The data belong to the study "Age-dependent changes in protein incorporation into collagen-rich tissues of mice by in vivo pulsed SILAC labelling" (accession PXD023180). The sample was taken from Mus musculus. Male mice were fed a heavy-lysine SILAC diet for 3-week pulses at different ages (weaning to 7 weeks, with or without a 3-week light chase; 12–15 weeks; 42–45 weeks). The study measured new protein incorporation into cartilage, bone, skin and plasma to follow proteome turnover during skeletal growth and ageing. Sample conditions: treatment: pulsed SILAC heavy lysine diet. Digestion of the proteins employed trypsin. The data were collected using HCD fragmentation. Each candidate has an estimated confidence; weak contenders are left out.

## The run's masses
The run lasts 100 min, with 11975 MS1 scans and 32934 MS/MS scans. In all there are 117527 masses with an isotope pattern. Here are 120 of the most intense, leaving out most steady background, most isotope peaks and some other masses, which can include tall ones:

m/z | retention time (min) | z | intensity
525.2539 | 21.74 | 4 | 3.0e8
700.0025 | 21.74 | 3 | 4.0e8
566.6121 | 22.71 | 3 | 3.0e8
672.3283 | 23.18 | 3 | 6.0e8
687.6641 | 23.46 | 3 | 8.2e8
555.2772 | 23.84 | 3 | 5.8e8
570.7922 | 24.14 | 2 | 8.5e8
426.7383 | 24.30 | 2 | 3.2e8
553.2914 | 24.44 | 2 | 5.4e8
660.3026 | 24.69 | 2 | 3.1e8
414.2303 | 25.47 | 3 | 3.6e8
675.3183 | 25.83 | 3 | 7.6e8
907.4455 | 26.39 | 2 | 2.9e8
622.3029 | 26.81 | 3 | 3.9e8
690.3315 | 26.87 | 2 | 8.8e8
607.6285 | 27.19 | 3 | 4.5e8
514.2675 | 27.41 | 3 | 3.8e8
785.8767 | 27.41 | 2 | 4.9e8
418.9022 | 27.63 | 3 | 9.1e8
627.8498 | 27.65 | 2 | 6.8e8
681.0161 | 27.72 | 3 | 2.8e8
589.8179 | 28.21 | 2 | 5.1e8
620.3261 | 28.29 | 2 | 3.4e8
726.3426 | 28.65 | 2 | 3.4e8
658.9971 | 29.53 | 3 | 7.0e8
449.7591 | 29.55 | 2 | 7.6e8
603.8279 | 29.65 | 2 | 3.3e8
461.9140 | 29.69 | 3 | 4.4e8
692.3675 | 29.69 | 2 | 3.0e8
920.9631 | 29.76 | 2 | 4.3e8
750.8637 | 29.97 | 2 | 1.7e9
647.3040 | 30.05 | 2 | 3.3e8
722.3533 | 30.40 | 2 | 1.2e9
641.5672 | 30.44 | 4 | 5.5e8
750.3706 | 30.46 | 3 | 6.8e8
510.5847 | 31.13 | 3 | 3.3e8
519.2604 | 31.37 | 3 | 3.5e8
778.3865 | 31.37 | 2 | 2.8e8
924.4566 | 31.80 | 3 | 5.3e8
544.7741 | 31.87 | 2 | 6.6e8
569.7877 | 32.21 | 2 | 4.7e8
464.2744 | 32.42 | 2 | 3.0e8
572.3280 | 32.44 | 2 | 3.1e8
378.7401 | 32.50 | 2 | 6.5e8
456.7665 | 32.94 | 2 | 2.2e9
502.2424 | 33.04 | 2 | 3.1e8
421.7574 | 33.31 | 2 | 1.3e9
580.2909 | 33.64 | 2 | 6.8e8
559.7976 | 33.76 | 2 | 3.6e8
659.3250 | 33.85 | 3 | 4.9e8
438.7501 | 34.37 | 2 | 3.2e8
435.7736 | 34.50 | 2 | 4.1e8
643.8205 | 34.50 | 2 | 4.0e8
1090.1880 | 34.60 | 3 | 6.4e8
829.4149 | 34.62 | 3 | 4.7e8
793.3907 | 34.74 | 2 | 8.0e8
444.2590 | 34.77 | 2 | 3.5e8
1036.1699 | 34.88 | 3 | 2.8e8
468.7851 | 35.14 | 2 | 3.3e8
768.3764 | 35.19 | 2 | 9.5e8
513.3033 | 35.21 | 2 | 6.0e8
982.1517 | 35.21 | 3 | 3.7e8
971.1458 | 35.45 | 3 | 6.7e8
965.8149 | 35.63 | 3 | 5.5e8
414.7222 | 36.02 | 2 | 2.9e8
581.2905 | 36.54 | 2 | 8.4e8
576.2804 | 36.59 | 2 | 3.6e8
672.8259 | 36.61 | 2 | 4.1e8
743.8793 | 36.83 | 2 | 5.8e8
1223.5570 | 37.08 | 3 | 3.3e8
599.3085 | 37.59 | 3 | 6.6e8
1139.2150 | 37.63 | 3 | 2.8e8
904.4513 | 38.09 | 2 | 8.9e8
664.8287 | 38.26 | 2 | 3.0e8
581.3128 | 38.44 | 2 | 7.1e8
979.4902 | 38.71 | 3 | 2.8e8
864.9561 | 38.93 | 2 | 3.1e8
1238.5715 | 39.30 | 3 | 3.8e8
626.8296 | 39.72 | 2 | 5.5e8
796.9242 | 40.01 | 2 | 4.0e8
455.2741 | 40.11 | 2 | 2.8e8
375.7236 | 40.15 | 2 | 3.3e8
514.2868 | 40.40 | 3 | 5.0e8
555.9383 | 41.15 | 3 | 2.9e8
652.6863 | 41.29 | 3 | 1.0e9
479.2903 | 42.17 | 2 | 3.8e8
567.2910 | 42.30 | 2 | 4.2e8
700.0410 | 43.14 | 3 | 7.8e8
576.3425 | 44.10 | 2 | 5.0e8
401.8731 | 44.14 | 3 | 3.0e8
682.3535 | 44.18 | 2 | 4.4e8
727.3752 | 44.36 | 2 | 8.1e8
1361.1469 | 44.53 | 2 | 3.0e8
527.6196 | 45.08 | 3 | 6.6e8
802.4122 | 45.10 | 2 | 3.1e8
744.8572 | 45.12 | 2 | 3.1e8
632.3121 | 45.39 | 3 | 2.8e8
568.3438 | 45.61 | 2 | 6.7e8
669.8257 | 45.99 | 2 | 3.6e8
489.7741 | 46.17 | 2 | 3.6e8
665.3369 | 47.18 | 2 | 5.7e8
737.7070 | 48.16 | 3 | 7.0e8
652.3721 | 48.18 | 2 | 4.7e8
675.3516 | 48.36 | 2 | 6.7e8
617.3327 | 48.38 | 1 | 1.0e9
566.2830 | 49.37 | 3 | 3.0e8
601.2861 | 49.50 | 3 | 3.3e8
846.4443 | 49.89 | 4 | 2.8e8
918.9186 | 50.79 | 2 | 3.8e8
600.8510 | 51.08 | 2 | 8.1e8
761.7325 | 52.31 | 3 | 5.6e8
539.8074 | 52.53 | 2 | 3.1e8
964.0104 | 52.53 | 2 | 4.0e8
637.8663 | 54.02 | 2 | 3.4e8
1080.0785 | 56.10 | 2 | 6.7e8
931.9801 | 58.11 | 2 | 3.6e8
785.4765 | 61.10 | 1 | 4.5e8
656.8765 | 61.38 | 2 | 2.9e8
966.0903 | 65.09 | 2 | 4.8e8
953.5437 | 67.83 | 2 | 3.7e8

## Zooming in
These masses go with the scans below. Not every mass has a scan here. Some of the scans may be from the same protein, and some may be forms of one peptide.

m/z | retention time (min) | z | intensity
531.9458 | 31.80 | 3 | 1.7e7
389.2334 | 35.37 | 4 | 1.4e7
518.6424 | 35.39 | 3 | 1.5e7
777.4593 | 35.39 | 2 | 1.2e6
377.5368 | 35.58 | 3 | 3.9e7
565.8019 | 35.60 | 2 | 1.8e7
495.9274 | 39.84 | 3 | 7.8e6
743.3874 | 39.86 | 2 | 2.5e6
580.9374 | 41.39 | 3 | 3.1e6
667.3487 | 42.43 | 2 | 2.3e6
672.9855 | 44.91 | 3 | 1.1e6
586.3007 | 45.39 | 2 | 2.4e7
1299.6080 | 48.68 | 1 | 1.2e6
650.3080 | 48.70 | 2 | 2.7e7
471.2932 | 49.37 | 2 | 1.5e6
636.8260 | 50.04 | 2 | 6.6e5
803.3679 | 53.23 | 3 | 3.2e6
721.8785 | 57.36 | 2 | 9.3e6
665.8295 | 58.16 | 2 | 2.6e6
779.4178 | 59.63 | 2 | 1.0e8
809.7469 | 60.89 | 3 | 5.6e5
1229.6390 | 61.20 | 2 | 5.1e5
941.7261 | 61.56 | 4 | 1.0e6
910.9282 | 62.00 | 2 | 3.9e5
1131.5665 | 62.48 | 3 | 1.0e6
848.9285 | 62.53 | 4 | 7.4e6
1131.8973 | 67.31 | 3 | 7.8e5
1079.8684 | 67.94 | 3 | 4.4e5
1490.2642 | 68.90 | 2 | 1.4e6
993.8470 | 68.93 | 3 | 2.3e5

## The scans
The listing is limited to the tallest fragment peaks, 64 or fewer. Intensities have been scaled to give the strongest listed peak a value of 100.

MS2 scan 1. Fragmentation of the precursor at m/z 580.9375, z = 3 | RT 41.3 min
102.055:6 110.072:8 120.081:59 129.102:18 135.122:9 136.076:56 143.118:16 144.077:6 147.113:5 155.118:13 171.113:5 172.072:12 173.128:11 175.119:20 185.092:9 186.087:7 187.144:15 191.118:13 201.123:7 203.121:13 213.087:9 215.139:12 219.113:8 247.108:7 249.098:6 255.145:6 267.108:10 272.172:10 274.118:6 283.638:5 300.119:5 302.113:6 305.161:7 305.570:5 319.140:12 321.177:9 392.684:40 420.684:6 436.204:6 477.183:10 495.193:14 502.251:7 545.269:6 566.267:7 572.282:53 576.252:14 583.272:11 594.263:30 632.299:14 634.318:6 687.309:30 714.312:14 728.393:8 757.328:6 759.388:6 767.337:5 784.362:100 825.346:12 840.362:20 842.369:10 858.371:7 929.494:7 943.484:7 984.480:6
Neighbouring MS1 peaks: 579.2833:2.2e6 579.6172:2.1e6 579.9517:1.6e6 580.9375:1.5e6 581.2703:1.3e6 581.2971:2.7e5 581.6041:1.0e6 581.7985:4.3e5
Call: EHNNVYTVPDSYFR
Match confidence: confident, 99%
Peak annotations:
mz,ion
175.119,y1
572.282,y4
687.309,y5
784.362,y6
392.684,y6++
984.480,y8
267.108,b2
495.193,b4
594.263,b5
757.328,b6
858.371,b7
305.161,y2-NH3
767.337,y6-NH3
249.098,b2-H2O
477.183,b4-H2O
576.252,b5-H2O
840.362,b7-H2O
420.684,b7-H2O++
102.055,a1
566.267,a5
173.128,int. TV-CO
185.092,int. PD-CO
201.123,int. TV
213.087,int. PD
300.119,int. PDS
110.072,imm H
120.081,imm F
136.076,imm Y

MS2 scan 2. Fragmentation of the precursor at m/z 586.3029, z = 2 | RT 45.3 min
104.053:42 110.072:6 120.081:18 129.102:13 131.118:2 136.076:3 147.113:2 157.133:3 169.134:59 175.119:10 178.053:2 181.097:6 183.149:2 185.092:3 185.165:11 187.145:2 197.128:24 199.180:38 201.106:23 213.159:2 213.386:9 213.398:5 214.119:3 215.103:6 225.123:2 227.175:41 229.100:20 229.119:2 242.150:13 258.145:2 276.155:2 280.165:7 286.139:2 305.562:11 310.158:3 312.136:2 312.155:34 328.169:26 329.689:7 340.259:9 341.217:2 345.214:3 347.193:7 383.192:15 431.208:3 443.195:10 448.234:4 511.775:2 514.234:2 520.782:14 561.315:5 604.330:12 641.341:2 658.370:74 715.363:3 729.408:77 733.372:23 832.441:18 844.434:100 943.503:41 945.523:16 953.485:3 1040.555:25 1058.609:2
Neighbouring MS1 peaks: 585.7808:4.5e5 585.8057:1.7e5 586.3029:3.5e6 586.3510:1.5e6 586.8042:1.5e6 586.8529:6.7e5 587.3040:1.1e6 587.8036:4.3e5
Call: MPVDAPLC(+57.02)LR
Match confidence: confident, 99%
Peak annotations:
mz,ion
175.119,y1
448.234,y3
561.315,y4
658.370,y5
329.689,y5++
729.408,y6
844.434,y7
943.503,y8
1040.555,y9
520.782,y9++
229.100,b2
328.169,b3
443.195,b4
514.234,b5
431.208,y3-NH3
641.341,y5-NH3
511.775,y9-H2O++
310.158,b3-H2O
201.106,a2
169.134,int. PV-CO
197.128,int. PV
215.103,int. VD
286.139,int. VDA
312.155,int. PVD
383.192,int. PVDA
104.053,imm M

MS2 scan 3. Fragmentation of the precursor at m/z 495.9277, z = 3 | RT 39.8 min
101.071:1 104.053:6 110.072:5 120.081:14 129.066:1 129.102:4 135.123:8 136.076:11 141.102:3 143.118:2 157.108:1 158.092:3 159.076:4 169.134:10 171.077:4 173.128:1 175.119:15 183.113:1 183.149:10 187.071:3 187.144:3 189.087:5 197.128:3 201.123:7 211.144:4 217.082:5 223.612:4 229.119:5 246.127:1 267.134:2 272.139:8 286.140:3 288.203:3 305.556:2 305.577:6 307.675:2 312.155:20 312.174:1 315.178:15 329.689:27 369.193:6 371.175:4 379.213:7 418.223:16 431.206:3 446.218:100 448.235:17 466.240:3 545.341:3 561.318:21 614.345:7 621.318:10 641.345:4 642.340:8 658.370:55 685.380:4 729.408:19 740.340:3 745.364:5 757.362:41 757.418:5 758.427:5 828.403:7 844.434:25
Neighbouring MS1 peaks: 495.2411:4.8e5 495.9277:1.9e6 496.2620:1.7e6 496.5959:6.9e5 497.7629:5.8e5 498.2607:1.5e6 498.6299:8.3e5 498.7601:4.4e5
Compared with scan 2, this peptide measures about 314.17 Da heavier. Recurring here: scan 2's y1, y3, y4, y5, y5++, y6 and y7. Moved by the same mass: that scan's b3 to 642.340 (b6 here), b4 to 757.362 (b7 here), b5 to 828.403 (b8 here).
Call: RSAMPVDAPLC(+57.02)LR
Match confidence: confident, 99%
Peak annotations:
mz,ion
175.119,y1
288.203,y2
448.235,y3
561.318,y4
658.370,y5
329.689,y5++
729.408,y6
844.434,y7
315.178,b3
158.092,b3++
446.218,b4
223.612,b4++
272.139,b5++
642.340,b6
757.362,b7
828.403,b8
157.108,y1-H2O
431.206,y3-NH3
641.345,y5-NH3
740.340,b7-NH3
418.223,a4
614.345,a6
159.076,int. SA
169.134,int. PV-CO
183.149,int. PL-CO
187.071,int. DA
197.128,int. PV
211.144,int. PL
286.140,int. VDA
312.155,int. PVD
371.175,int. PLC(+57.02)
104.053,imm M

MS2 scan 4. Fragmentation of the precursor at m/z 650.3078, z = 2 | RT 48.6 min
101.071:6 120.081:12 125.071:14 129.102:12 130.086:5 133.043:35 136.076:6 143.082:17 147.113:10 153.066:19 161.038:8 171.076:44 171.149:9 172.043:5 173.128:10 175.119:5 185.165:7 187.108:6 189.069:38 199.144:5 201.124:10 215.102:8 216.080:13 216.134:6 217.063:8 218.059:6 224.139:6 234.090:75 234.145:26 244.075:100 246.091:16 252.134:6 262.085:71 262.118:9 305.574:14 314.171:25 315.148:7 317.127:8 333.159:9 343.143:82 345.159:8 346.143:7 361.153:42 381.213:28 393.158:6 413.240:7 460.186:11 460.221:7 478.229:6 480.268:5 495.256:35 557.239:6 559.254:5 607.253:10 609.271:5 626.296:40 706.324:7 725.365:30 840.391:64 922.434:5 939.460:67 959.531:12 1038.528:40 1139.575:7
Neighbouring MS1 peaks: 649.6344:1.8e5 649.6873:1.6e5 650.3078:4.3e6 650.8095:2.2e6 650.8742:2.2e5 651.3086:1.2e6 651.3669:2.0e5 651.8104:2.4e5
Call: C(+57.02)TVVDVMNFSK
Match confidence: confident, 99%
Peak annotations:
mz,ion
147.113,y1
234.145,y2
381.213,y3
495.256,y4
626.296,y5
725.365,y6
840.391,y7
939.460,y8
1038.528,y9
1139.575,y10
262.085,b2
361.153,b3
460.221,b4
129.102,y1-H2O
130.086,y1-NH3
216.134,y2-H2O
478.229,y4-NH3
609.271,y5-NH3
922.434,y8-NH3
244.075,b2-H2O
343.143,b3-H2O
557.239,b5-H2O
133.043,a1
234.090,a2
333.159,a3
171.149,int. VV-CO
173.128,int. TV-CO
187.108,int. VD-CO
199.144,int. VV
201.124,int. TV
215.102,int. VD
246.091,int. MN
262.118,int. NF
314.171,int. VVD
345.159,int. VMN
346.143,int. DVM
393.158,int. MNF
413.240,int. VVDV
460.186,int. DVMN
120.081,imm F

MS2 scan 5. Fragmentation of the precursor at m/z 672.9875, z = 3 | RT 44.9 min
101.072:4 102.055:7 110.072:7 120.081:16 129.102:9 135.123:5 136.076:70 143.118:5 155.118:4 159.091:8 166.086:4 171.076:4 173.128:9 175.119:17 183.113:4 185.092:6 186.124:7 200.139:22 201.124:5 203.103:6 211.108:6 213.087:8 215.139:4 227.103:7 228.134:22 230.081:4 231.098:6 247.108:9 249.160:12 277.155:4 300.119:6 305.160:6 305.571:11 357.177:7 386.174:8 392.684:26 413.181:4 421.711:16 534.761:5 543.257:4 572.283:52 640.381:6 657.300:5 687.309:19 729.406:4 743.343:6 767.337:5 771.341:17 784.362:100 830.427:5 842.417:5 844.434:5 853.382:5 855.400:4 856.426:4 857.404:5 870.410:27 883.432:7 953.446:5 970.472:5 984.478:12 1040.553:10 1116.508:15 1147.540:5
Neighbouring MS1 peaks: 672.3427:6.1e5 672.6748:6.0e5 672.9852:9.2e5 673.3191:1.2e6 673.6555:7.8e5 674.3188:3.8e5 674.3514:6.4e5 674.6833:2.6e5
Against scan 1, the neutral mass is about 276.15 Da heavier. Shared peaks include scan 1's y1, y4, y5, y6, y6++ and y8. Shifted by that mass: that scan's b2 to 543.257 (b4 here), b4 to 771.341 (b6 here), b5 to 870.410 (b7 here).
Call: YLEHNNVYTVPDSYFR
Match confidence: confident, 99%
Peak annotations:
mz,ion
175.119,y1
572.283,y4
687.309,y5
784.362,y6
392.684,y6++
883.432,y7
984.478,y8
1147.540,y9
277.155,b2
543.257,b4
657.300,b5
771.341,b6
386.174,b6++
870.410,b7
305.160,y2-NH3
767.337,y6-NH3
853.382,b7-NH3
1116.508,b9-H2O
249.160,a2
743.343,a6
842.417,a7
173.128,int. TV-CO
183.113,int. TV-H2O
185.092,int. PD-CO
201.124,int. TV
213.087,int. PD
300.119,int. PDS
102.055,imm E
110.072,imm H
120.081,imm F
136.076,imm Y

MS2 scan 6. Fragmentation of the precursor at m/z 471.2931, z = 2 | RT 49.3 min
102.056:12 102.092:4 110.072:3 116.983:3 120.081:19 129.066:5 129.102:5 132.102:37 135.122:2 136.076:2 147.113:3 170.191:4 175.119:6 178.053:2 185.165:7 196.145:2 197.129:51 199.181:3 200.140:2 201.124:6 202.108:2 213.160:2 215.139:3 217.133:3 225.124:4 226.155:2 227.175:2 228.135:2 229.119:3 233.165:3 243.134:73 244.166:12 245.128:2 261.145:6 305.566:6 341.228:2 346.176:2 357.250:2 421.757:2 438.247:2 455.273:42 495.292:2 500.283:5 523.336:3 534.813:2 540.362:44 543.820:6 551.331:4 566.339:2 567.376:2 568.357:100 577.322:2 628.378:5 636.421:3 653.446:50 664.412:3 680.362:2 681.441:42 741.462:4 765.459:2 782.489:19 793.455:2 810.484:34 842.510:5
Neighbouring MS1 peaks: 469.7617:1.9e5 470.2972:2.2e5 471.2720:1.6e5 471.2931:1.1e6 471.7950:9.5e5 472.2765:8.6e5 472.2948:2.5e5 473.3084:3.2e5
Call: RLANLIEI
Match confidence: confident, 98%
Peak annotations:
mz,ion
132.102,y1
261.145,y2
341.228,b3
455.273,b4
568.357,b5
681.441,b6
810.484,b7
243.134,y2-H2O
438.247,b4-NH3
551.331,b5-NH3
664.412,b6-NH3
793.455,b7-NH3
540.362,a5
653.446,a6
782.489,a7
199.181,int. LI-CO
200.140,int. NL-CO
227.175,int. LI
228.135,int. NL
102.056,imm E

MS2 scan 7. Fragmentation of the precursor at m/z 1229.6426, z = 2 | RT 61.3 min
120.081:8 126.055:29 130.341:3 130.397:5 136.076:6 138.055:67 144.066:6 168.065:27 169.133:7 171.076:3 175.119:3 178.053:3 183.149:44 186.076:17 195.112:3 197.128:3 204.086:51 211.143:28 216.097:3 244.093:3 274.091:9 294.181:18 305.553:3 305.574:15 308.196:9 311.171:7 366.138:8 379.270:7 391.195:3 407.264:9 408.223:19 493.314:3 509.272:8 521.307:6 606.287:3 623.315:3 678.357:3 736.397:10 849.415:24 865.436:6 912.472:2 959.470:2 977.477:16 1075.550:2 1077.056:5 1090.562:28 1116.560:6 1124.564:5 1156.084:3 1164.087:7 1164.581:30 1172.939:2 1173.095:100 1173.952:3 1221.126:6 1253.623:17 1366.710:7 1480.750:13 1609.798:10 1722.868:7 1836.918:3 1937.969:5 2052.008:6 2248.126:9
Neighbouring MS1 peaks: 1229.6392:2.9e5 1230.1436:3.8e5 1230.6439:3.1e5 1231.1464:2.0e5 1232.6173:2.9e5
Call: IPPVNTNLENLYLQGNRINEF
Match confidence: confident, 99%
Peak annotations:
mz,ion
678.357,y5
849.415,y7
977.477,y8
1090.562,y9
1253.623,y10
1366.710,y11
1480.750,y12
1609.798,y13
1722.868,y14
1836.918,y15
1937.969,y16
2052.008,y17
2248.126,y19
1124.564,y19++
1173.095,y20++
211.143,b2
308.196,b3
407.264,b4
521.307,b5
736.397,b7
959.470,y8-H2O
1164.087,y20-H2O++
1164.581,y20-NH3++
183.149,a2
379.270,a4
493.314,a5
1221.126,prec-NH3++
169.133,int. PV-CO
195.112,int. PP
197.128,int. PV
216.097,int. NT
244.093,int. EN
294.181,int. PPV
311.171,int. PVN
391.195,int. NLY
408.223,int. PPVN
509.272,int. PPVNT
623.315,int. PPVNTN
120.081,imm F
136.076,imm Y

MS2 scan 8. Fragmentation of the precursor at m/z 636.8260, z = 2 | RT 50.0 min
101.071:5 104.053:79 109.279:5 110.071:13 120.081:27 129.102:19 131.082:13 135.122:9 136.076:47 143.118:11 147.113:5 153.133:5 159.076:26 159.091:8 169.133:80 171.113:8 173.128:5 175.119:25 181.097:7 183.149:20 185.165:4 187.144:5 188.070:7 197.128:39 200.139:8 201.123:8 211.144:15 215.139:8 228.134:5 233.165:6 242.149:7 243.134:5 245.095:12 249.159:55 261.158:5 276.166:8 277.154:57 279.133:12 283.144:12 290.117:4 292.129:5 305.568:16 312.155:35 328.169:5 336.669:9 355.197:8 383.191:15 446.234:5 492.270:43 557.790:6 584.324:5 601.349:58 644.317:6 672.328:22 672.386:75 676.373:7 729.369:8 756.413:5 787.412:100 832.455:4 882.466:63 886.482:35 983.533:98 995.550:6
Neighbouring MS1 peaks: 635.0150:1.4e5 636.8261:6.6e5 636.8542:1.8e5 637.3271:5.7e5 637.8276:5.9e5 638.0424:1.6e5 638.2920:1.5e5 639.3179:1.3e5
Call: SAMPVDAPLCLR
Match confidence: confident, 99%
Peak annotations:
mz,ion
175.119,y1
601.349,y5
672.386,y6
787.412,y7
886.482,y8
983.533,y9
492.270,y9++
557.790,y10++
159.076,b2
290.117,b3
584.324,y5-NH3
131.082,a2
169.133,int. PV-CO
183.149,int. PL-CO
197.128,int. PV
211.144,int. PL
312.155,int. PVD
328.169,int. MPV
383.191,int. PVDA
104.053,imm M

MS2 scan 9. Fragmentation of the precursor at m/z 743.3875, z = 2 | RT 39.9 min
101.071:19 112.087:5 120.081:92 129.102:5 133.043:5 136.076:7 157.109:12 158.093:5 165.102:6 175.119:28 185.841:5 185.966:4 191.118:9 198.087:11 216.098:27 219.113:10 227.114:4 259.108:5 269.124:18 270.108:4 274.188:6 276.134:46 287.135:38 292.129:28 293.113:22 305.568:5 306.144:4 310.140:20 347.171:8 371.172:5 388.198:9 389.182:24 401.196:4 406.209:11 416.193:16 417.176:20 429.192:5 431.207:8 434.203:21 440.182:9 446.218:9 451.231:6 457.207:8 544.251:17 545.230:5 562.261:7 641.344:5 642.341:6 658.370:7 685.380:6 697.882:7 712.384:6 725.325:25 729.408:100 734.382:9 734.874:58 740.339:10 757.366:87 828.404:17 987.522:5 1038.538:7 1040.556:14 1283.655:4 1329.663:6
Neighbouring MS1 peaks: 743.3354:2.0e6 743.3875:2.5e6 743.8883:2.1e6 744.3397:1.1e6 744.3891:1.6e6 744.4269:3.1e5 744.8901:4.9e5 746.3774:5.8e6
Same neutral mass as scan 3, at another charge and at about the same time. The peaks in common include that scan's b4, b6, b7, b8, y1, y5 and y6.
Call: RSAMPVDAPLC(+57.02)LR
Match confidence: confident, 99%
Peak annotations:
mz,ion
175.119,y1
658.370,y5
729.408,y6
1040.556,y9
1329.663,y12
446.218,b4
642.341,b6
757.366,b7
828.404,b8
1038.538,b10
157.109,y1-H2O
158.093,y1-NH3
431.207,y3-NH3
641.344,y5-NH3
712.384,y6-NH3
227.114,b2-NH3
429.192,b4-NH3
740.339,b7-NH3
734.382,prec-H2O++
734.874,prec-NH3++
371.172,int. PLC(+57.02)
112.087,imm R-NH3
133.043,imm C(cam)

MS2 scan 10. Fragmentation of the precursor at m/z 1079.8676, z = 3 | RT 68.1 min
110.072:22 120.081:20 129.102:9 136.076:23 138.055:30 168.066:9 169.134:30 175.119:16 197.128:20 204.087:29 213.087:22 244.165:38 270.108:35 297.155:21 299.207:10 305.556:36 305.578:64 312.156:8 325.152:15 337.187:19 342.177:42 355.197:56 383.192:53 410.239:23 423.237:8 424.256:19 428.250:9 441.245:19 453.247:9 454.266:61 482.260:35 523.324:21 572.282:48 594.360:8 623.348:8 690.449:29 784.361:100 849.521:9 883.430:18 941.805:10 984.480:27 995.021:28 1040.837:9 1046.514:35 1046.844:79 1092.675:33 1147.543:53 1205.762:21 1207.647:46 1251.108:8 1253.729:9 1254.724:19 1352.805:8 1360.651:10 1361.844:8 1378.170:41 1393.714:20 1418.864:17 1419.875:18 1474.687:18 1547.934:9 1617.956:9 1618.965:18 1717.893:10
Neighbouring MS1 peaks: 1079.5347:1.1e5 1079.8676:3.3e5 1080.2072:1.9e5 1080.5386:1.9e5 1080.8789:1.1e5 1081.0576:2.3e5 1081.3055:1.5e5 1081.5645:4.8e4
Call: VPDGLPSALEQLYLEHNNVYTVPDSYFR with an M+1 precursor
Match confidence: probable, 90%
Peak annotations:
mz,ion
175.119,y1
572.282,y4
784.361,y6
883.430,y7
984.480,y8
1147.543,y9
1360.651,y11
1474.687,y12
1378.170,y23++
1046.514,y27+++
197.128,b2
312.156,b3
482.260,b5
169.134,a2
454.266,a5
270.108,int. PDG
355.197,int. GLPS
383.192,int. PDGL
110.072,imm H
120.081,imm F
136.076,imm Y
1046.844,y27+++ M+1

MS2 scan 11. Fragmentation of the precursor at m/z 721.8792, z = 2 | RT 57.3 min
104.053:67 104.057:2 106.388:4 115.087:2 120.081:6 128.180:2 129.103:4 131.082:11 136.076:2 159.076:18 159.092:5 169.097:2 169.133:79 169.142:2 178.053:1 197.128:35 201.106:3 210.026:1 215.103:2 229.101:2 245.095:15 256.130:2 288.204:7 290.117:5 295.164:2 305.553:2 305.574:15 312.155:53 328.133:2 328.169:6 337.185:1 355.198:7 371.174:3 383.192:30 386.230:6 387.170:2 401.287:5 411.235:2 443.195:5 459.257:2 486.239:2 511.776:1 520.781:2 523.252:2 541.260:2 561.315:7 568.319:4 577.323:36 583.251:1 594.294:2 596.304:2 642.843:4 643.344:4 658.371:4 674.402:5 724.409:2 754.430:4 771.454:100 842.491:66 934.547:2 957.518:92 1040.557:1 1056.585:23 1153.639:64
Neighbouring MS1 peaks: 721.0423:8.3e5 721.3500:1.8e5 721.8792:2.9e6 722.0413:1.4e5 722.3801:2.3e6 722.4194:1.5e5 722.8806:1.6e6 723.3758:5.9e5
Against scan 8, the neutral mass is about 170.11 Da heavier. Recurring here: that scan's b2 and b3. Moved by the same mass: that scan's y5 to 771.454 (y6 here), y6 to 842.491 (y7 here), y7 to 957.518 (y8 here), y8 to 1056.585 (y9 here), y9 to 1153.639 (y10 here).
Call: SAMPVDAPLC(+57.02)LRL
Match confidence: confident, 99%
Peak annotations:
mz,ion
288.204,y2
401.287,y3
561.315,y4
674.402,y5
771.454,y6
386.230,y6++
842.491,y7
957.518,y8
1056.585,y9
1153.639,y10
577.323,y10++
642.843,y11++
159.076,b2
290.117,b3
387.170,b4
486.239,b5
754.430,y6-NH3
568.319,y10-H2O++
583.251,b6-H2O
131.082,a2
169.097,int. AP
169.133,int. PV-CO
197.128,int. PV
201.106,int. MP-CO
215.103,int. VD
229.101,int. MP
312.155,int. PVD
328.169,int. MPV
371.174,int. PLC(+57.02)
383.192,int. PVDA
443.195,int. MPVD
104.053,imm M
643.344,y11++ M+1

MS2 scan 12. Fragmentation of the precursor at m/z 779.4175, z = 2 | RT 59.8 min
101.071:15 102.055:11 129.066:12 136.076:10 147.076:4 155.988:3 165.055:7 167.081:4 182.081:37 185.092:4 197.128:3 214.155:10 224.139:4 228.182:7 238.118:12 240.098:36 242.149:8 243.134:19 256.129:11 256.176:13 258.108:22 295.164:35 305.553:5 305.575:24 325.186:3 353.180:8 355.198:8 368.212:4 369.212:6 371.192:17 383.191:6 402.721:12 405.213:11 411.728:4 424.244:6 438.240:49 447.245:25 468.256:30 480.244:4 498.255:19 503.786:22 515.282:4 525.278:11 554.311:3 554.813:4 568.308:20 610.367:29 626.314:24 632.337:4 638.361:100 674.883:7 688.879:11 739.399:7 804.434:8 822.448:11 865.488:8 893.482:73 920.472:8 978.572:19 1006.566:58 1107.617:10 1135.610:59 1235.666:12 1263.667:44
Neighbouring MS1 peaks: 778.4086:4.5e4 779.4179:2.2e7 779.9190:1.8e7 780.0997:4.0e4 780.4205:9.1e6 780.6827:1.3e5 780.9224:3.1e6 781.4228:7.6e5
Call: RVPDGLPSALEQLY
Match confidence: confident, 99%
Peak annotations:
mz,ion
182.081,y1
295.164,y2
920.472,y8
256.176,b2
468.256,b4
525.278,b5
638.361,b6
368.212,b7++
822.448,b8
411.728,b8++
893.482,b9
447.245,b9++
1006.566,b10
503.786,b10++
1135.610,b11
568.308,b11++
1263.667,b12
632.337,b12++
688.879,b13++
405.213,y3-H2O
804.434,b8-H2O
402.721,b8-H2O++
438.240,b9-H2O++
228.182,a2
610.367,a6
865.488,a9
978.572,a10
1107.617,a11
1235.666,a12
167.081,int. PS-H2O
185.092,int. PS
197.128,int. VP
214.155,int. QL-CO
238.118,int. PSA-H2O
240.098,int. EQ-H2O
242.149,int. QL
243.134,int. LE
256.129,int. PSA
258.108,int. EQ
353.180,int. LEQ-H2O
355.198,int. GLPS
369.212,int. LPSA
371.192,int. LEQ
383.191,int. PDGL
480.244,int. PDGLP
498.255,int. PSALE
626.314,int. PSALEQ
101.071,imm Q
102.055,imm E
136.076,imm Y

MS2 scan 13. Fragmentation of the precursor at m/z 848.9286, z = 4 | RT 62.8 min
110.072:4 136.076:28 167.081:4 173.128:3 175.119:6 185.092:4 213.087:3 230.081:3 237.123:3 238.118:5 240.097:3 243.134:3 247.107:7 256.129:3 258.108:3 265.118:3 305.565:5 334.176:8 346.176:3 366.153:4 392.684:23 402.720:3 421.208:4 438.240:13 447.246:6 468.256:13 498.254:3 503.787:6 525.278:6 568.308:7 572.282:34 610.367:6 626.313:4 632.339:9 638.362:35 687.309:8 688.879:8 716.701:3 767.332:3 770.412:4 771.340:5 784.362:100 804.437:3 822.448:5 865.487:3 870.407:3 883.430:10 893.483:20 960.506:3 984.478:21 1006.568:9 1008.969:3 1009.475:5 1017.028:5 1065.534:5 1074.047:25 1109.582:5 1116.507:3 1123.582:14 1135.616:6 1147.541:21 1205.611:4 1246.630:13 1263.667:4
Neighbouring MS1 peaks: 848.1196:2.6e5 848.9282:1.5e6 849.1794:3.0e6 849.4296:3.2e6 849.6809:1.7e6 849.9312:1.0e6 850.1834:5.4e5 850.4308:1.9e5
Against scan 5, the neutral mass is about 1375.74 Da heavier. Recurring here: that scan's y1, y4, y5, y6, y6++, y7, y8 and y9. Moved by the same mass, divided by the ion's charge: that scan's b6++ to 1074.047 (b19++ here).
Call: RVPDGLPSALEQLYLEHNNVYTVPDSYFR
Match confidence: confident, 99%
Peak annotations:
mz,ion
175.119,y1
572.282,y4
687.309,y5
784.362,y6
392.684,y6++
883.430,y7
984.478,y8
1147.541,y9
1008.969,y16++
468.256,b4
525.278,b5
638.362,b6
822.448,b8
893.483,b9
447.246,b9++
1006.568,b10
503.787,b10++
1135.616,b11
568.308,b11++
1263.667,b12
632.339,b12++
688.879,b13++
770.412,b14++
1017.028,b18++
1074.047,b19++
1123.582,b20++
767.332,y6-NH3
804.437,b8-H2O
402.720,b8-H2O++
438.240,b9-H2O++
610.367,a6
865.487,a9
167.081,int. PS-H2O
185.092,int. PS
213.087,int. PD
237.123,int. YT-CO
238.118,int. PSA-H2O
240.097,int. EQ-H2O
243.134,int. LE
247.107,int. YT-H2O
256.129,int. PSA
258.108,int. EQ
265.118,int. YT
366.153,int. HNN
498.254,int. PSALE
626.313,int. PSALEQ
110.072,imm H
136.076,imm Y
1009.475,y16++ M+1

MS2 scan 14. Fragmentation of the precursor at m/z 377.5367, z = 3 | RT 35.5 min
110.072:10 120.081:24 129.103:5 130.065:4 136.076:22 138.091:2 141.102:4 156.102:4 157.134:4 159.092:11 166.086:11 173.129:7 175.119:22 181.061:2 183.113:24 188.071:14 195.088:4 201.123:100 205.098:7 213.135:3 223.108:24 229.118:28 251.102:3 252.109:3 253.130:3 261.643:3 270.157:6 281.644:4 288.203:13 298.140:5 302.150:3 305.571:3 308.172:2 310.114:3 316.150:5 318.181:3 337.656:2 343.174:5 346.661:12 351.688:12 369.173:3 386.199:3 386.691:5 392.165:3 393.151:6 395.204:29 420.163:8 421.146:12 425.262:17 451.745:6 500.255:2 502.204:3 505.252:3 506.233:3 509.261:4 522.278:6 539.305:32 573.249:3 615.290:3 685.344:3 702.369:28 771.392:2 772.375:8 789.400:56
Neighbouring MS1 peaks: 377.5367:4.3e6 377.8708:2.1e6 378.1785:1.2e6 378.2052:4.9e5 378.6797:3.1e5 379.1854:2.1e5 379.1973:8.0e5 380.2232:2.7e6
Call: LDLSYNHLR
Match confidence: probable, 95%
Peak annotations:
mz,ion
175.119,y1
288.203,y2
425.262,y3
213.135,y3++
539.305,y4
270.157,y4++
702.369,y5
351.688,y5++
789.400,y6
395.204,y6++
451.745,y7++
509.261,y8++
229.118,b2
522.278,y4-NH3
261.643,y4-NH3++
685.344,y5-NH3
343.174,y5-NH3++
771.392,y6-H2O
772.375,y6-NH3
386.199,y6-H2O++
386.691,y6-NH3++
500.255,y8-H2O++
201.123,a2
223.108,int. SY-CO
251.102,int. SY
252.109,int. NH
298.140,int. DLS-H2O
316.150,int. DLS
502.204,int. SYNH
110.072,imm H
136.076,imm Y

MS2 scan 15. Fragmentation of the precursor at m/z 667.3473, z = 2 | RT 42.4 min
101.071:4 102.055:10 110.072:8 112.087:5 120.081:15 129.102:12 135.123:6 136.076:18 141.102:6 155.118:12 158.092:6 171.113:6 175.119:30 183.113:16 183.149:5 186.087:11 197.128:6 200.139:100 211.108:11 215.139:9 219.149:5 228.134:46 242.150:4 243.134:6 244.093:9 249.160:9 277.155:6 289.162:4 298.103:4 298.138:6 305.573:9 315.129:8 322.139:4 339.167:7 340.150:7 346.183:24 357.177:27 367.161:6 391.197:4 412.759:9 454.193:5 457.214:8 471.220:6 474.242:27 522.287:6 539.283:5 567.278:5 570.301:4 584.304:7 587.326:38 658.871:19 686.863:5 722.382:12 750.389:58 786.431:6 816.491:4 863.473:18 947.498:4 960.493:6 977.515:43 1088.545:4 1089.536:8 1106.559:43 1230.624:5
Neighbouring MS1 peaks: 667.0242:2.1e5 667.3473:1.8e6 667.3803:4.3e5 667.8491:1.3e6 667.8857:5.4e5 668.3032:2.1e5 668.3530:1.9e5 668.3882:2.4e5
Call: NLENLYLQGNR
Match confidence: confident, 99%
Peak annotations:
mz,ion
175.119,y1
289.162,y2
346.183,y3
474.242,y4
587.326,y5
750.389,y6
863.473,y7
977.515,y8
1106.559,y9
228.134,b2
357.177,b3
471.220,b4
584.304,b5
158.092,y1-NH3
457.214,y4-NH3
570.301,y5-NH3
960.493,y8-NH3
1088.545,y9-H2O
1089.536,y9-NH3
211.108,b2-NH3
339.167,b3-H2O
340.150,b3-NH3
454.193,b4-NH3
567.278,b5-NH3
200.139,a2
186.087,int. QG
215.139,int. LE-CO
242.150,int. LQ
243.134,int. LE
244.093,int. EN
249.160,int. LY-CO
277.155,int. LY
391.197,int. NLY
101.071,imm Q
102.055,imm E
112.087,imm R-NH3
136.076,imm Y

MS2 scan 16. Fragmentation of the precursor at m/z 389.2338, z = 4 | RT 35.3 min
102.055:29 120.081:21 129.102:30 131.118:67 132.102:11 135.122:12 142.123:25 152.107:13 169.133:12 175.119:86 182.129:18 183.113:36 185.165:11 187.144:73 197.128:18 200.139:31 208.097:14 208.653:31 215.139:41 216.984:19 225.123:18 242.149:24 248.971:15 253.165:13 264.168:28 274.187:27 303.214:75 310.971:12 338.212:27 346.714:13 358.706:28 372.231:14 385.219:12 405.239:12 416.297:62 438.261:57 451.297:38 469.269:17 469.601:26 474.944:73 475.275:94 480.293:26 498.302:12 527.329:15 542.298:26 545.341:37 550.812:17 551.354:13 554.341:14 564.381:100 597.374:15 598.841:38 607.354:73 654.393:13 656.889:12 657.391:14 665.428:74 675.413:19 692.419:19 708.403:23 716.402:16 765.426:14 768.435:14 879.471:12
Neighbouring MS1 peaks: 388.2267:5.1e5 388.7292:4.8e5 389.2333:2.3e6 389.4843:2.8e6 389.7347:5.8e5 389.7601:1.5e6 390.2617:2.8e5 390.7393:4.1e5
Call: LQVLRLDGNEIKR
Match confidence: confident, 99%
Peak annotations:
mz,ion
175.119,y1
303.214,y2
416.297,y3
208.653,y3++
545.341,y4
716.402,y6
358.706,y6++
550.812,y9++
607.354,y10++
405.239,y10+++
656.889,y11++
438.261,y11+++
242.149,b2
200.139,y3-NH3++
527.329,y4-H2O
264.168,y4-H2O++
542.298,y9-NH3++
598.841,y10-NH3++
225.123,b2-NH3
385.219,int. RLD
498.302,int. LRLD
102.055,imm E
657.391,y11++ M+1

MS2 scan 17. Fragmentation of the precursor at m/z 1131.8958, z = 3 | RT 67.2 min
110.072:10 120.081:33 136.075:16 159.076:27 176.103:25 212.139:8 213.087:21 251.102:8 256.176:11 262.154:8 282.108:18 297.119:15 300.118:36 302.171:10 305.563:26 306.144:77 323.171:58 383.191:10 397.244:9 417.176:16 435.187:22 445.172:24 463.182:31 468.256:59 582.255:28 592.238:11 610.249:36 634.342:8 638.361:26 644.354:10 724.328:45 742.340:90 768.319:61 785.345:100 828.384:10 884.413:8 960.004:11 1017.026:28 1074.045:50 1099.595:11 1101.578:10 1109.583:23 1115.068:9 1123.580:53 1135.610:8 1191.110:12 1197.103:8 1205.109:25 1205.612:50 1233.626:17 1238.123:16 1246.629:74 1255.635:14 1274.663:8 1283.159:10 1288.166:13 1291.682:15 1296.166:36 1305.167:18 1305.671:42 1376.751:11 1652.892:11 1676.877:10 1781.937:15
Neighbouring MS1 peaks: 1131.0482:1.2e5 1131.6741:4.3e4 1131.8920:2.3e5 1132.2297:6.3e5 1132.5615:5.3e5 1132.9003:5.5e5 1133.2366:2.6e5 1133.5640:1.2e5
Against scan 13, the neutral mass is about 0.98 Da heavier. Shared peaks include scan 13's b4, b6, b11, b18++, b19++ and b20++. Shifted by that mass: scan 13's y1 to 176.103, y6 to 785.345, y7 to 884.413.
Call: RVPDGLPSALEQLYLEHNNVYTVPDSYFR(+0.98)
Match confidence: probable, 90%
Peak annotations:
mz,ion
176.103,y1
323.171,y2
785.345,y6
884.413,y7
256.176,b2
468.256,b4
638.361,b6
1135.610,b11
1376.751,b13
1652.892,b15
1781.937,b16
960.004,b17++
1017.026,b18++
1074.045,b19++
1123.580,b20++
1205.109,b21++
1255.635,b22++
1305.167,b23++
159.076,y1-NH3
306.144,y2-NH3
768.319,y6-NH3
120.081,b2-NH3++
1246.629,b12-NH3
1115.068,b20-NH3++
1296.166,b23-H2O++
213.087,int. PD
251.102,int. SY
282.108,int. PDS-H2O
300.118,int. PDS
383.191,int. PDGL
463.182,int. PDSY
610.249,int. PDSYF
110.072,imm H
136.075,imm Y
1205.612,b21++ M+1
1305.671,b23++ M+1

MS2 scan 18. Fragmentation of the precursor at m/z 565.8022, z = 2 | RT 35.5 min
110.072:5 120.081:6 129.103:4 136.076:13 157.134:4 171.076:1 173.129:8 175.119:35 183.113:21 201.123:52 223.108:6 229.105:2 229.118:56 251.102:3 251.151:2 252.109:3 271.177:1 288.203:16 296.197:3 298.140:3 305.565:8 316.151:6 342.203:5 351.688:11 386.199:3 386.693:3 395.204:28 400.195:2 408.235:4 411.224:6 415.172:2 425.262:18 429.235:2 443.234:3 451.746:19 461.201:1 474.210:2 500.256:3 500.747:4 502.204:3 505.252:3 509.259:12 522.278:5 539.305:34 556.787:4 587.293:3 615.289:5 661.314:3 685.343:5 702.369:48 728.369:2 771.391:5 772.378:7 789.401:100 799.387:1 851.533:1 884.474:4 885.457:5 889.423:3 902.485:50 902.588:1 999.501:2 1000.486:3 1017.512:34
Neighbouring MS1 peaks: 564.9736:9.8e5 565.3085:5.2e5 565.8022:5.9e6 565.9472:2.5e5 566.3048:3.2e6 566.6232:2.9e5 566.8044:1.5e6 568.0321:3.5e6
Same neutral mass as scan 14, in a different charge state and at about the same time. Shared peaks include that scan's y3, y4, y5, y5++, y6, y6++, y7++ and y8++.
Call: LDLSYNHLR
Match confidence: probable, 95%
Peak annotations:
mz,ion
175.119,y1
288.203,y2
425.262,y3
539.305,y4
702.369,y5
351.688,y5++
789.401,y6
395.204,y6++
902.485,y7
451.746,y7++
1017.512,y8
509.259,y8++
229.118,b2
342.203,b3
429.235,b4
271.177,y2-NH3
408.235,y3-NH3
522.278,y4-NH3
685.343,y5-NH3
771.391,y6-H2O
772.378,y6-NH3
386.199,y6-H2O++
386.693,y6-NH3++
884.474,y7-H2O
885.457,y7-NH3
443.234,y7-NH3++
999.501,y8-H2O
1000.486,y8-NH3
500.256,y8-H2O++
500.747,y8-NH3++
411.224,b4-H2O
201.123,a2
223.108,int. SY-CO
251.102,int. SY
251.151,int. HL
252.109,int. NH
298.140,int. DLS-H2O
316.151,int. DLS
415.172,int. YNH
502.204,int. SYNH
110.072,imm H
136.076,imm Y

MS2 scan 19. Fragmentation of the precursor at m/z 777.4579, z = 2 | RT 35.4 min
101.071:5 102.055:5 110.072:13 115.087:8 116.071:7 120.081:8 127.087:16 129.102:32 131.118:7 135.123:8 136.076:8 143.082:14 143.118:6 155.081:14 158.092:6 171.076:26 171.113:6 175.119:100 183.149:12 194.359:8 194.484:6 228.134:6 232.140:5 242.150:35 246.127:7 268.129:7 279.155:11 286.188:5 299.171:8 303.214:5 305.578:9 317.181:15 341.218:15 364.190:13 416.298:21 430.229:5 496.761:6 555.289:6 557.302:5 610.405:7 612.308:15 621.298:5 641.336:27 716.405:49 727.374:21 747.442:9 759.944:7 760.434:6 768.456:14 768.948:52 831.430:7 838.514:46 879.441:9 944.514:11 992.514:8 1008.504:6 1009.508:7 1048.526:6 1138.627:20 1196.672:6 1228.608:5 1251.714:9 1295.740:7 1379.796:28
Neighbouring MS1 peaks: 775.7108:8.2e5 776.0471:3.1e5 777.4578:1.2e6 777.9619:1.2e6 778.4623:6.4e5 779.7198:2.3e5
The same neutral mass as scan 16, at another charge and at about the same time. Shared peaks include scan 16's b2, y1, y2, y3 and y6.
Call: LQVLRLDGNEIKR
Match confidence: confident, 99%
Peak annotations:
mz,ion
175.119,y1
303.214,y2
416.298,y3
716.405,y6
831.430,y7
944.514,y8
242.150,b2
341.218,b3
610.405,b5
838.514,b7
1138.627,b10
1251.714,b11
1379.796,b12
158.092,y1-NH3
286.188,y2-NH3
1196.672,y10-NH3
1295.740,y11-NH3
768.456,prec-H2O++
768.948,prec-NH3++
228.134,int. QV
101.071,imm Q
102.055,imm E

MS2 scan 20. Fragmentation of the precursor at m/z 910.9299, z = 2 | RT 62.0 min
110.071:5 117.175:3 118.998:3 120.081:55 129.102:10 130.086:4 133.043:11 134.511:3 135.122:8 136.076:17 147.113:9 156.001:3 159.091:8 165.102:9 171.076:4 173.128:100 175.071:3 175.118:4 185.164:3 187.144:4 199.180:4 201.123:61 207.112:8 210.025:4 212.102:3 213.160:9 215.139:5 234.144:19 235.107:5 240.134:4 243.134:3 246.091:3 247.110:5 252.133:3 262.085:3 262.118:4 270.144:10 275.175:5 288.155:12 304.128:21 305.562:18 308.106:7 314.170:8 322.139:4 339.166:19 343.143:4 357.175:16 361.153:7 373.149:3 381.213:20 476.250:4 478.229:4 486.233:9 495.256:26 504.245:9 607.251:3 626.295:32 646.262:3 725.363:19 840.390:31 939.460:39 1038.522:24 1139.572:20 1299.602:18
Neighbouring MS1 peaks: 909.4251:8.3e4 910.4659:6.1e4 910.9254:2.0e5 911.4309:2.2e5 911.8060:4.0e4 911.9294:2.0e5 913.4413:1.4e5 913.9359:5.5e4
Compared with scan 4, this peptide measures about 521.24 Da heavier. Recurring here: scan 4's y3, y4, y5, y6, y7, y8, y9 and y10.
Call: SISSFC(+57.02)TVVDVMNFSK
Match confidence: confident, 99%
Peak annotations:
mz,ion
147.113,y1
234.144,y2
381.213,y3
495.256,y4
626.295,y5
725.363,y6
840.390,y7
939.460,y8
1038.522,y9
1139.572,y10
1299.602,y11
201.123,b2
288.155,b3
129.102,y1-H2O
130.086,y1-NH3
478.229,y4-NH3
270.144,b3-H2O
357.175,b4-H2O
504.245,b5-H2O
173.128,a2
175.071,int. SS
207.112,int. SF-CO
235.107,int. SF
246.091,int. MN
262.085,int. C(+57.02)T
262.118,int. NF
304.128,int. SSF-H2O
308.106,int. FC(+57.02)
314.170,int. VVD
322.139,int. SSF
343.143,int. C(+57.02)TV-H2O
361.153,int. C(+57.02)TV
120.081,imm F
133.043,imm C(cam)

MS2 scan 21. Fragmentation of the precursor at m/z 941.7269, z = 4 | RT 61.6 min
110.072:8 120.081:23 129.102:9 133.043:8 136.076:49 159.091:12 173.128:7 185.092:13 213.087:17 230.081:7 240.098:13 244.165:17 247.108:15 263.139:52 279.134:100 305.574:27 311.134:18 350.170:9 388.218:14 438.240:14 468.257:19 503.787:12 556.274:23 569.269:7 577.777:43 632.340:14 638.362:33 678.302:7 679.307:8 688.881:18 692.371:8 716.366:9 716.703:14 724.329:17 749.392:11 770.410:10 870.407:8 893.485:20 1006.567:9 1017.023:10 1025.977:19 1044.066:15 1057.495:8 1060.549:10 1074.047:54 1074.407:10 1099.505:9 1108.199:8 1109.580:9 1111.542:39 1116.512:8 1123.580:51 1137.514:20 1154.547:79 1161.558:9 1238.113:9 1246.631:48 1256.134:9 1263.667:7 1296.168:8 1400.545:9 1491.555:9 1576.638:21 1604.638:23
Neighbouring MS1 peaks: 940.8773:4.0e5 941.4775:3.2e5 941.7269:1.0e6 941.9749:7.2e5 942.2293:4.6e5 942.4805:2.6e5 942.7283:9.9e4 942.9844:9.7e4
Call: RVPDGLPSALEQLYLEHNNVYTVPDSYFRGSPK with an M+2 precursor
Match confidence: probable, 90%
Peak annotations:
mz,ion
244.165,y2
388.218,y4
468.257,b4
638.362,b6
893.485,b9
1006.567,b10
503.787,b10++
1263.667,b12
632.340,b12++
688.881,b13++
770.410,b14++
1017.023,b18++
1074.047,b19++
716.366,b19+++
1123.580,b20++
749.392,b20+++
129.102,y1-H2O
120.081,b2-NH3++
438.240,b9-H2O++
1246.631,b12-NH3
1296.168,b23-H2O++
185.092,int. PS
213.087,int. PD
263.139,int. VY
110.072,imm H
136.076,imm Y
716.703,b19+++ M+1

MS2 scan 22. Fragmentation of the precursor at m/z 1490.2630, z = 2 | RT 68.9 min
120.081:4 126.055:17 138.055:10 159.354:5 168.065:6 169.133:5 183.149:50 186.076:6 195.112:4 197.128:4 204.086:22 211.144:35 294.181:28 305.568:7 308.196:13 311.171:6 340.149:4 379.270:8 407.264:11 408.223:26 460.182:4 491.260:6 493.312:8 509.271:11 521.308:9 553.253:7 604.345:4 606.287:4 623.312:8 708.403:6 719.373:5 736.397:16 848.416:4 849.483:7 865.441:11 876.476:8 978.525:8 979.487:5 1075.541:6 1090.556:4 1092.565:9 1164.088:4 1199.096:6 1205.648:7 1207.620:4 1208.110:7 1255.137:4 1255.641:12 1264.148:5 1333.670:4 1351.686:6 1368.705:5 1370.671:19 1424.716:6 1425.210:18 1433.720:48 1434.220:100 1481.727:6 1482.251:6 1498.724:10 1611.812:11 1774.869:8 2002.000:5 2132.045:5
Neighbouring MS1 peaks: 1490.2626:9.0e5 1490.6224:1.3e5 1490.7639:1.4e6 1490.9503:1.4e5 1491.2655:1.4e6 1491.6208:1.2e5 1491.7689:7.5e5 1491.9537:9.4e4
Against scan 7, the neutral mass is about 521.24 Da heavier. The peaks in common include that scan's b2, b3, b4, b5 and b7. Moved by the same mass: that scan's y7 to 1370.671 (y12 here), y8 to 1498.724 (y13 here), y9 to 1611.812 (y14 here), y10 to 1774.869 (y15 here), y12 to 2002.000 (y17 here).
Call: IPPVNTNLENLYLQGNRINEFSISSF
Match confidence: confident, 99%
Peak annotations:
mz,ion
340.149,y3
1370.671,y12
1498.724,y13
1611.812,y14
1774.869,y15
2002.000,y17
1433.720,y25++
211.144,b2
308.196,b3
407.264,b4
521.308,b5
736.397,b7
849.483,b8
978.525,b9
1092.565,b10
1205.648,b11
1368.705,b12
1264.148,b22++
1424.716,y25-H2O++
1425.210,y25-NH3++
604.345,b6-H2O
719.373,b7-NH3
1075.541,b10-NH3
1351.686,b12-NH3
1255.137,b22-H2O++
1255.641,b22-NH3++
183.149,a2
379.270,a4
493.312,a5
708.403,a7
169.133,int. PV-CO
195.112,int. PP
197.128,int. PV
294.181,int. PPV
311.171,int. PVN
408.223,int. PPVN
509.271,int. PPVNT
623.312,int. PPVNTN
120.081,imm F
1434.220,y25++ M+1

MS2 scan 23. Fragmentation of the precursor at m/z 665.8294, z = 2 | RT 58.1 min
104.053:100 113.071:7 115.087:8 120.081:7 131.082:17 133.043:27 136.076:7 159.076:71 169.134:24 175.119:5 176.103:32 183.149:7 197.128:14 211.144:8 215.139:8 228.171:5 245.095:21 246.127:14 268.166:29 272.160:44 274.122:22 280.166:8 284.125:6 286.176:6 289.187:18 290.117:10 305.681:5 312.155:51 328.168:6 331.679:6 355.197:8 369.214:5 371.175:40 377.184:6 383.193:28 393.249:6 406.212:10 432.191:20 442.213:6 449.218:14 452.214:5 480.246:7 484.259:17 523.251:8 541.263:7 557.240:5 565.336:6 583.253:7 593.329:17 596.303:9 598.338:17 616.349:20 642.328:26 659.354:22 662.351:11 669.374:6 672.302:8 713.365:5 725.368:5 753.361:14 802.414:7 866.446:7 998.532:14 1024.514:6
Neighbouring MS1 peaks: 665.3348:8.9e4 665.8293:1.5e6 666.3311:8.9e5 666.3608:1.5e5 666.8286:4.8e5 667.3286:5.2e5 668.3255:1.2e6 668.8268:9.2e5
Against scan 8, this peptide measures about 58.01 Da heavier. Shared peaks include scan 8's b2 and b3. Moved by the same mass: that scan's y5 to 659.354.
Call: SAMPVDAPLC(+57.02)LR(+0.98)
Match confidence: probable, 90%
Peak annotations:
mz,ion
176.103,y1
289.187,y2
449.218,y3
659.354,y5
159.076,b2
290.117,b3
672.302,b7
272.160,y2-NH3
432.191,y3-NH3
642.328,y5-NH3
713.365,y6-NH3
1024.514,y9-NH3
583.253,b6-H2O
131.082,a2
169.134,int. PV-CO
183.149,int. PL-CO
197.128,int. PV
211.144,int. PL
246.127,int. LC(+57.02)-CO
274.122,int. LC(+57.02)
284.125,int. DAP
312.155,int. PVD
328.168,int. MPV
371.175,int. PLC(+57.02)
383.193,int. PVDA
442.213,int. APLC(+57.02)
480.246,int. PVDAP
484.259,int. PLC(+57.02)L
593.329,int. PVDAPL
104.053,imm M
133.043,imm C(cam)

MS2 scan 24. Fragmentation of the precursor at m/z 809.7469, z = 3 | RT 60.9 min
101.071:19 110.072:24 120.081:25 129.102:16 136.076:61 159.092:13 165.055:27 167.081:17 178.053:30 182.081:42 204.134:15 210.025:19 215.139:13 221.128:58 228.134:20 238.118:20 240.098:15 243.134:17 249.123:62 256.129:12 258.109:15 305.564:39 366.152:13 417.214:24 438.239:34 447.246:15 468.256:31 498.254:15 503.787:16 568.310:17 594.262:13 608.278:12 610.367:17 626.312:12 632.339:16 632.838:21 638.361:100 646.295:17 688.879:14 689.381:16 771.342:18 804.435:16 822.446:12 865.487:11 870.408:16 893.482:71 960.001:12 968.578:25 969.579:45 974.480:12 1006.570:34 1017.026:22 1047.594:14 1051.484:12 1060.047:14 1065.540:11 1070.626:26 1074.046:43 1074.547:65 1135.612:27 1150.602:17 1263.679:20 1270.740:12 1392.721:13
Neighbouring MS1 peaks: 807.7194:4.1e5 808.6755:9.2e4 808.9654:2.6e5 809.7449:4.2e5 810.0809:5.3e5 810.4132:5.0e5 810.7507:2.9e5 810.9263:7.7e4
Against scan 12, this peptide measures about 869.40 Da heavier. Recurring here: scan 12's b10, b10++, b11, b11++, b12, b12++, b13++ and y1.
Call: RVPDGLPSALEQLYLEHNNVY
Match confidence: confident, 99%
Peak annotations:
mz,ion
182.081,y1
646.295,y5
1051.484,y8
468.256,b4
638.361,b6
822.446,b8
893.482,b9
447.246,b9++
1006.570,b10
503.787,b10++
1135.612,b11
568.310,b11++
1263.679,b12
632.339,b12++
688.879,b13++
960.001,b17++
1017.026,b18++
1074.046,b19++
870.408,y7-H2O
120.081,b2-NH3++
804.435,b8-H2O
438.239,b9-H2O++
1065.540,b19-NH3++
610.367,a6
865.487,a9
215.139,int. LE-CO
238.118,int. PSA-H2O
240.098,int. EQ-H2O
243.134,int. LE
256.129,int. PSA
258.109,int. EQ
366.152,int. HNN
498.254,int. PSALE
626.312,int. PSALEQ
101.071,imm Q
110.072,imm H
136.076,imm Y
632.838,b12++ M+1
689.381,b13++ M+1
1074.547,b19++ M+1

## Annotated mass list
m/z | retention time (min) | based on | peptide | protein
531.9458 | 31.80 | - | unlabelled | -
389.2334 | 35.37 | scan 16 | LQVLRLDGNEIKR | Fmod
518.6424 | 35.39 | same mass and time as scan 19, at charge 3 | LQVLRLDGNEIKR | Fmod
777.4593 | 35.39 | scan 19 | LQVLRLDGNEIKR | Fmod
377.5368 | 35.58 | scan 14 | LDLSYNHLR | Fmod (or a close relative)
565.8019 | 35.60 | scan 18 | LDLSYNHLR | Fmod (or a close relative)
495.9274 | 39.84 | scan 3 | RSAMPVDAPLC(+57.02)LR | Fmod
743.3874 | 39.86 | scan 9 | RSAMPVDAPLC(+57.02)LR | Fmod
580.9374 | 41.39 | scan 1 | EHNNVYTVPDSYFR | Fmod
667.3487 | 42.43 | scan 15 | NLENLYLQGNR | Fmod
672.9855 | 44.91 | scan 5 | YLEHNNVYTVPDSYFR | Fmod
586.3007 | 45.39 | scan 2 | MPVDAPLC(+57.02)LR | Fmod
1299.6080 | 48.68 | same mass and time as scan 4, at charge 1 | C(+57.02)TVVDVMNFSK | Fmod
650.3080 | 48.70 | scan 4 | C(+57.02)TVVDVMNFSK | Fmod
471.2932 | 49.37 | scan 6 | RLANLIEI | Fmod
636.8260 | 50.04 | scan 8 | SAMPVDAPLCLR | Fmod
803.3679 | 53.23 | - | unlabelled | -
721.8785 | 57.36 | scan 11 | SAMPVDAPLC(+57.02)LRL | Fmod
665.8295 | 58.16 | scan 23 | SAMPVDAPLC(+57.02)LR(+0.98) | Fmod
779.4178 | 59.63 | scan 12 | RVPDGLPSALEQLY | Fmod
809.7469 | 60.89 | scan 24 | RVPDGLPSALEQLYLEHNNVY | Fmod
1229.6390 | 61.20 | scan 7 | IPPVNTNLENLYLQGNRINEF | Fmod
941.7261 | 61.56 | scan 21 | RVPDGLPSALEQLYLEHNNVYTVPDSYFRGSPK with an M+2 precursor | Fmod
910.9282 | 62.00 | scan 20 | SISSFC(+57.02)TVVDVMNFSK | Fmod
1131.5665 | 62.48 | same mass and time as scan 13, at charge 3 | RVPDGLPSALEQLYLEHNNVYTVPDSYFR | Fmod
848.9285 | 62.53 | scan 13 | RVPDGLPSALEQLYLEHNNVYTVPDSYFR | Fmod
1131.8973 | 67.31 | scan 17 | RVPDGLPSALEQLYLEHNNVYTVPDSYFR(+0.98) | Fmod
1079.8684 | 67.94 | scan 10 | VPDGLPSALEQLYLEHNNVYTVPDSYFR with an M+1 precursor | Fmod
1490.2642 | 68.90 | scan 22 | IPPVNTNLENLYLQGNRINEFSISSF | Fmod
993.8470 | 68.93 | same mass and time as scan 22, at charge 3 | IPPVNTNLENLYLQGNRINEFSISSF | Fmod

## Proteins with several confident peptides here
- Scans 1, 2, 3, 4, 5, 6, 7, 8, 9, 10, 11, 12, 13, 14, 15, 16, 17, 18, 19, 20, 21, 22, 23 and 24: 19 peptides of Fibromodulin (Fmod, P50608). These scans cover residues 228-269 and 308-376 of its 376 residues. 1 of the peptides could also come from a close relative.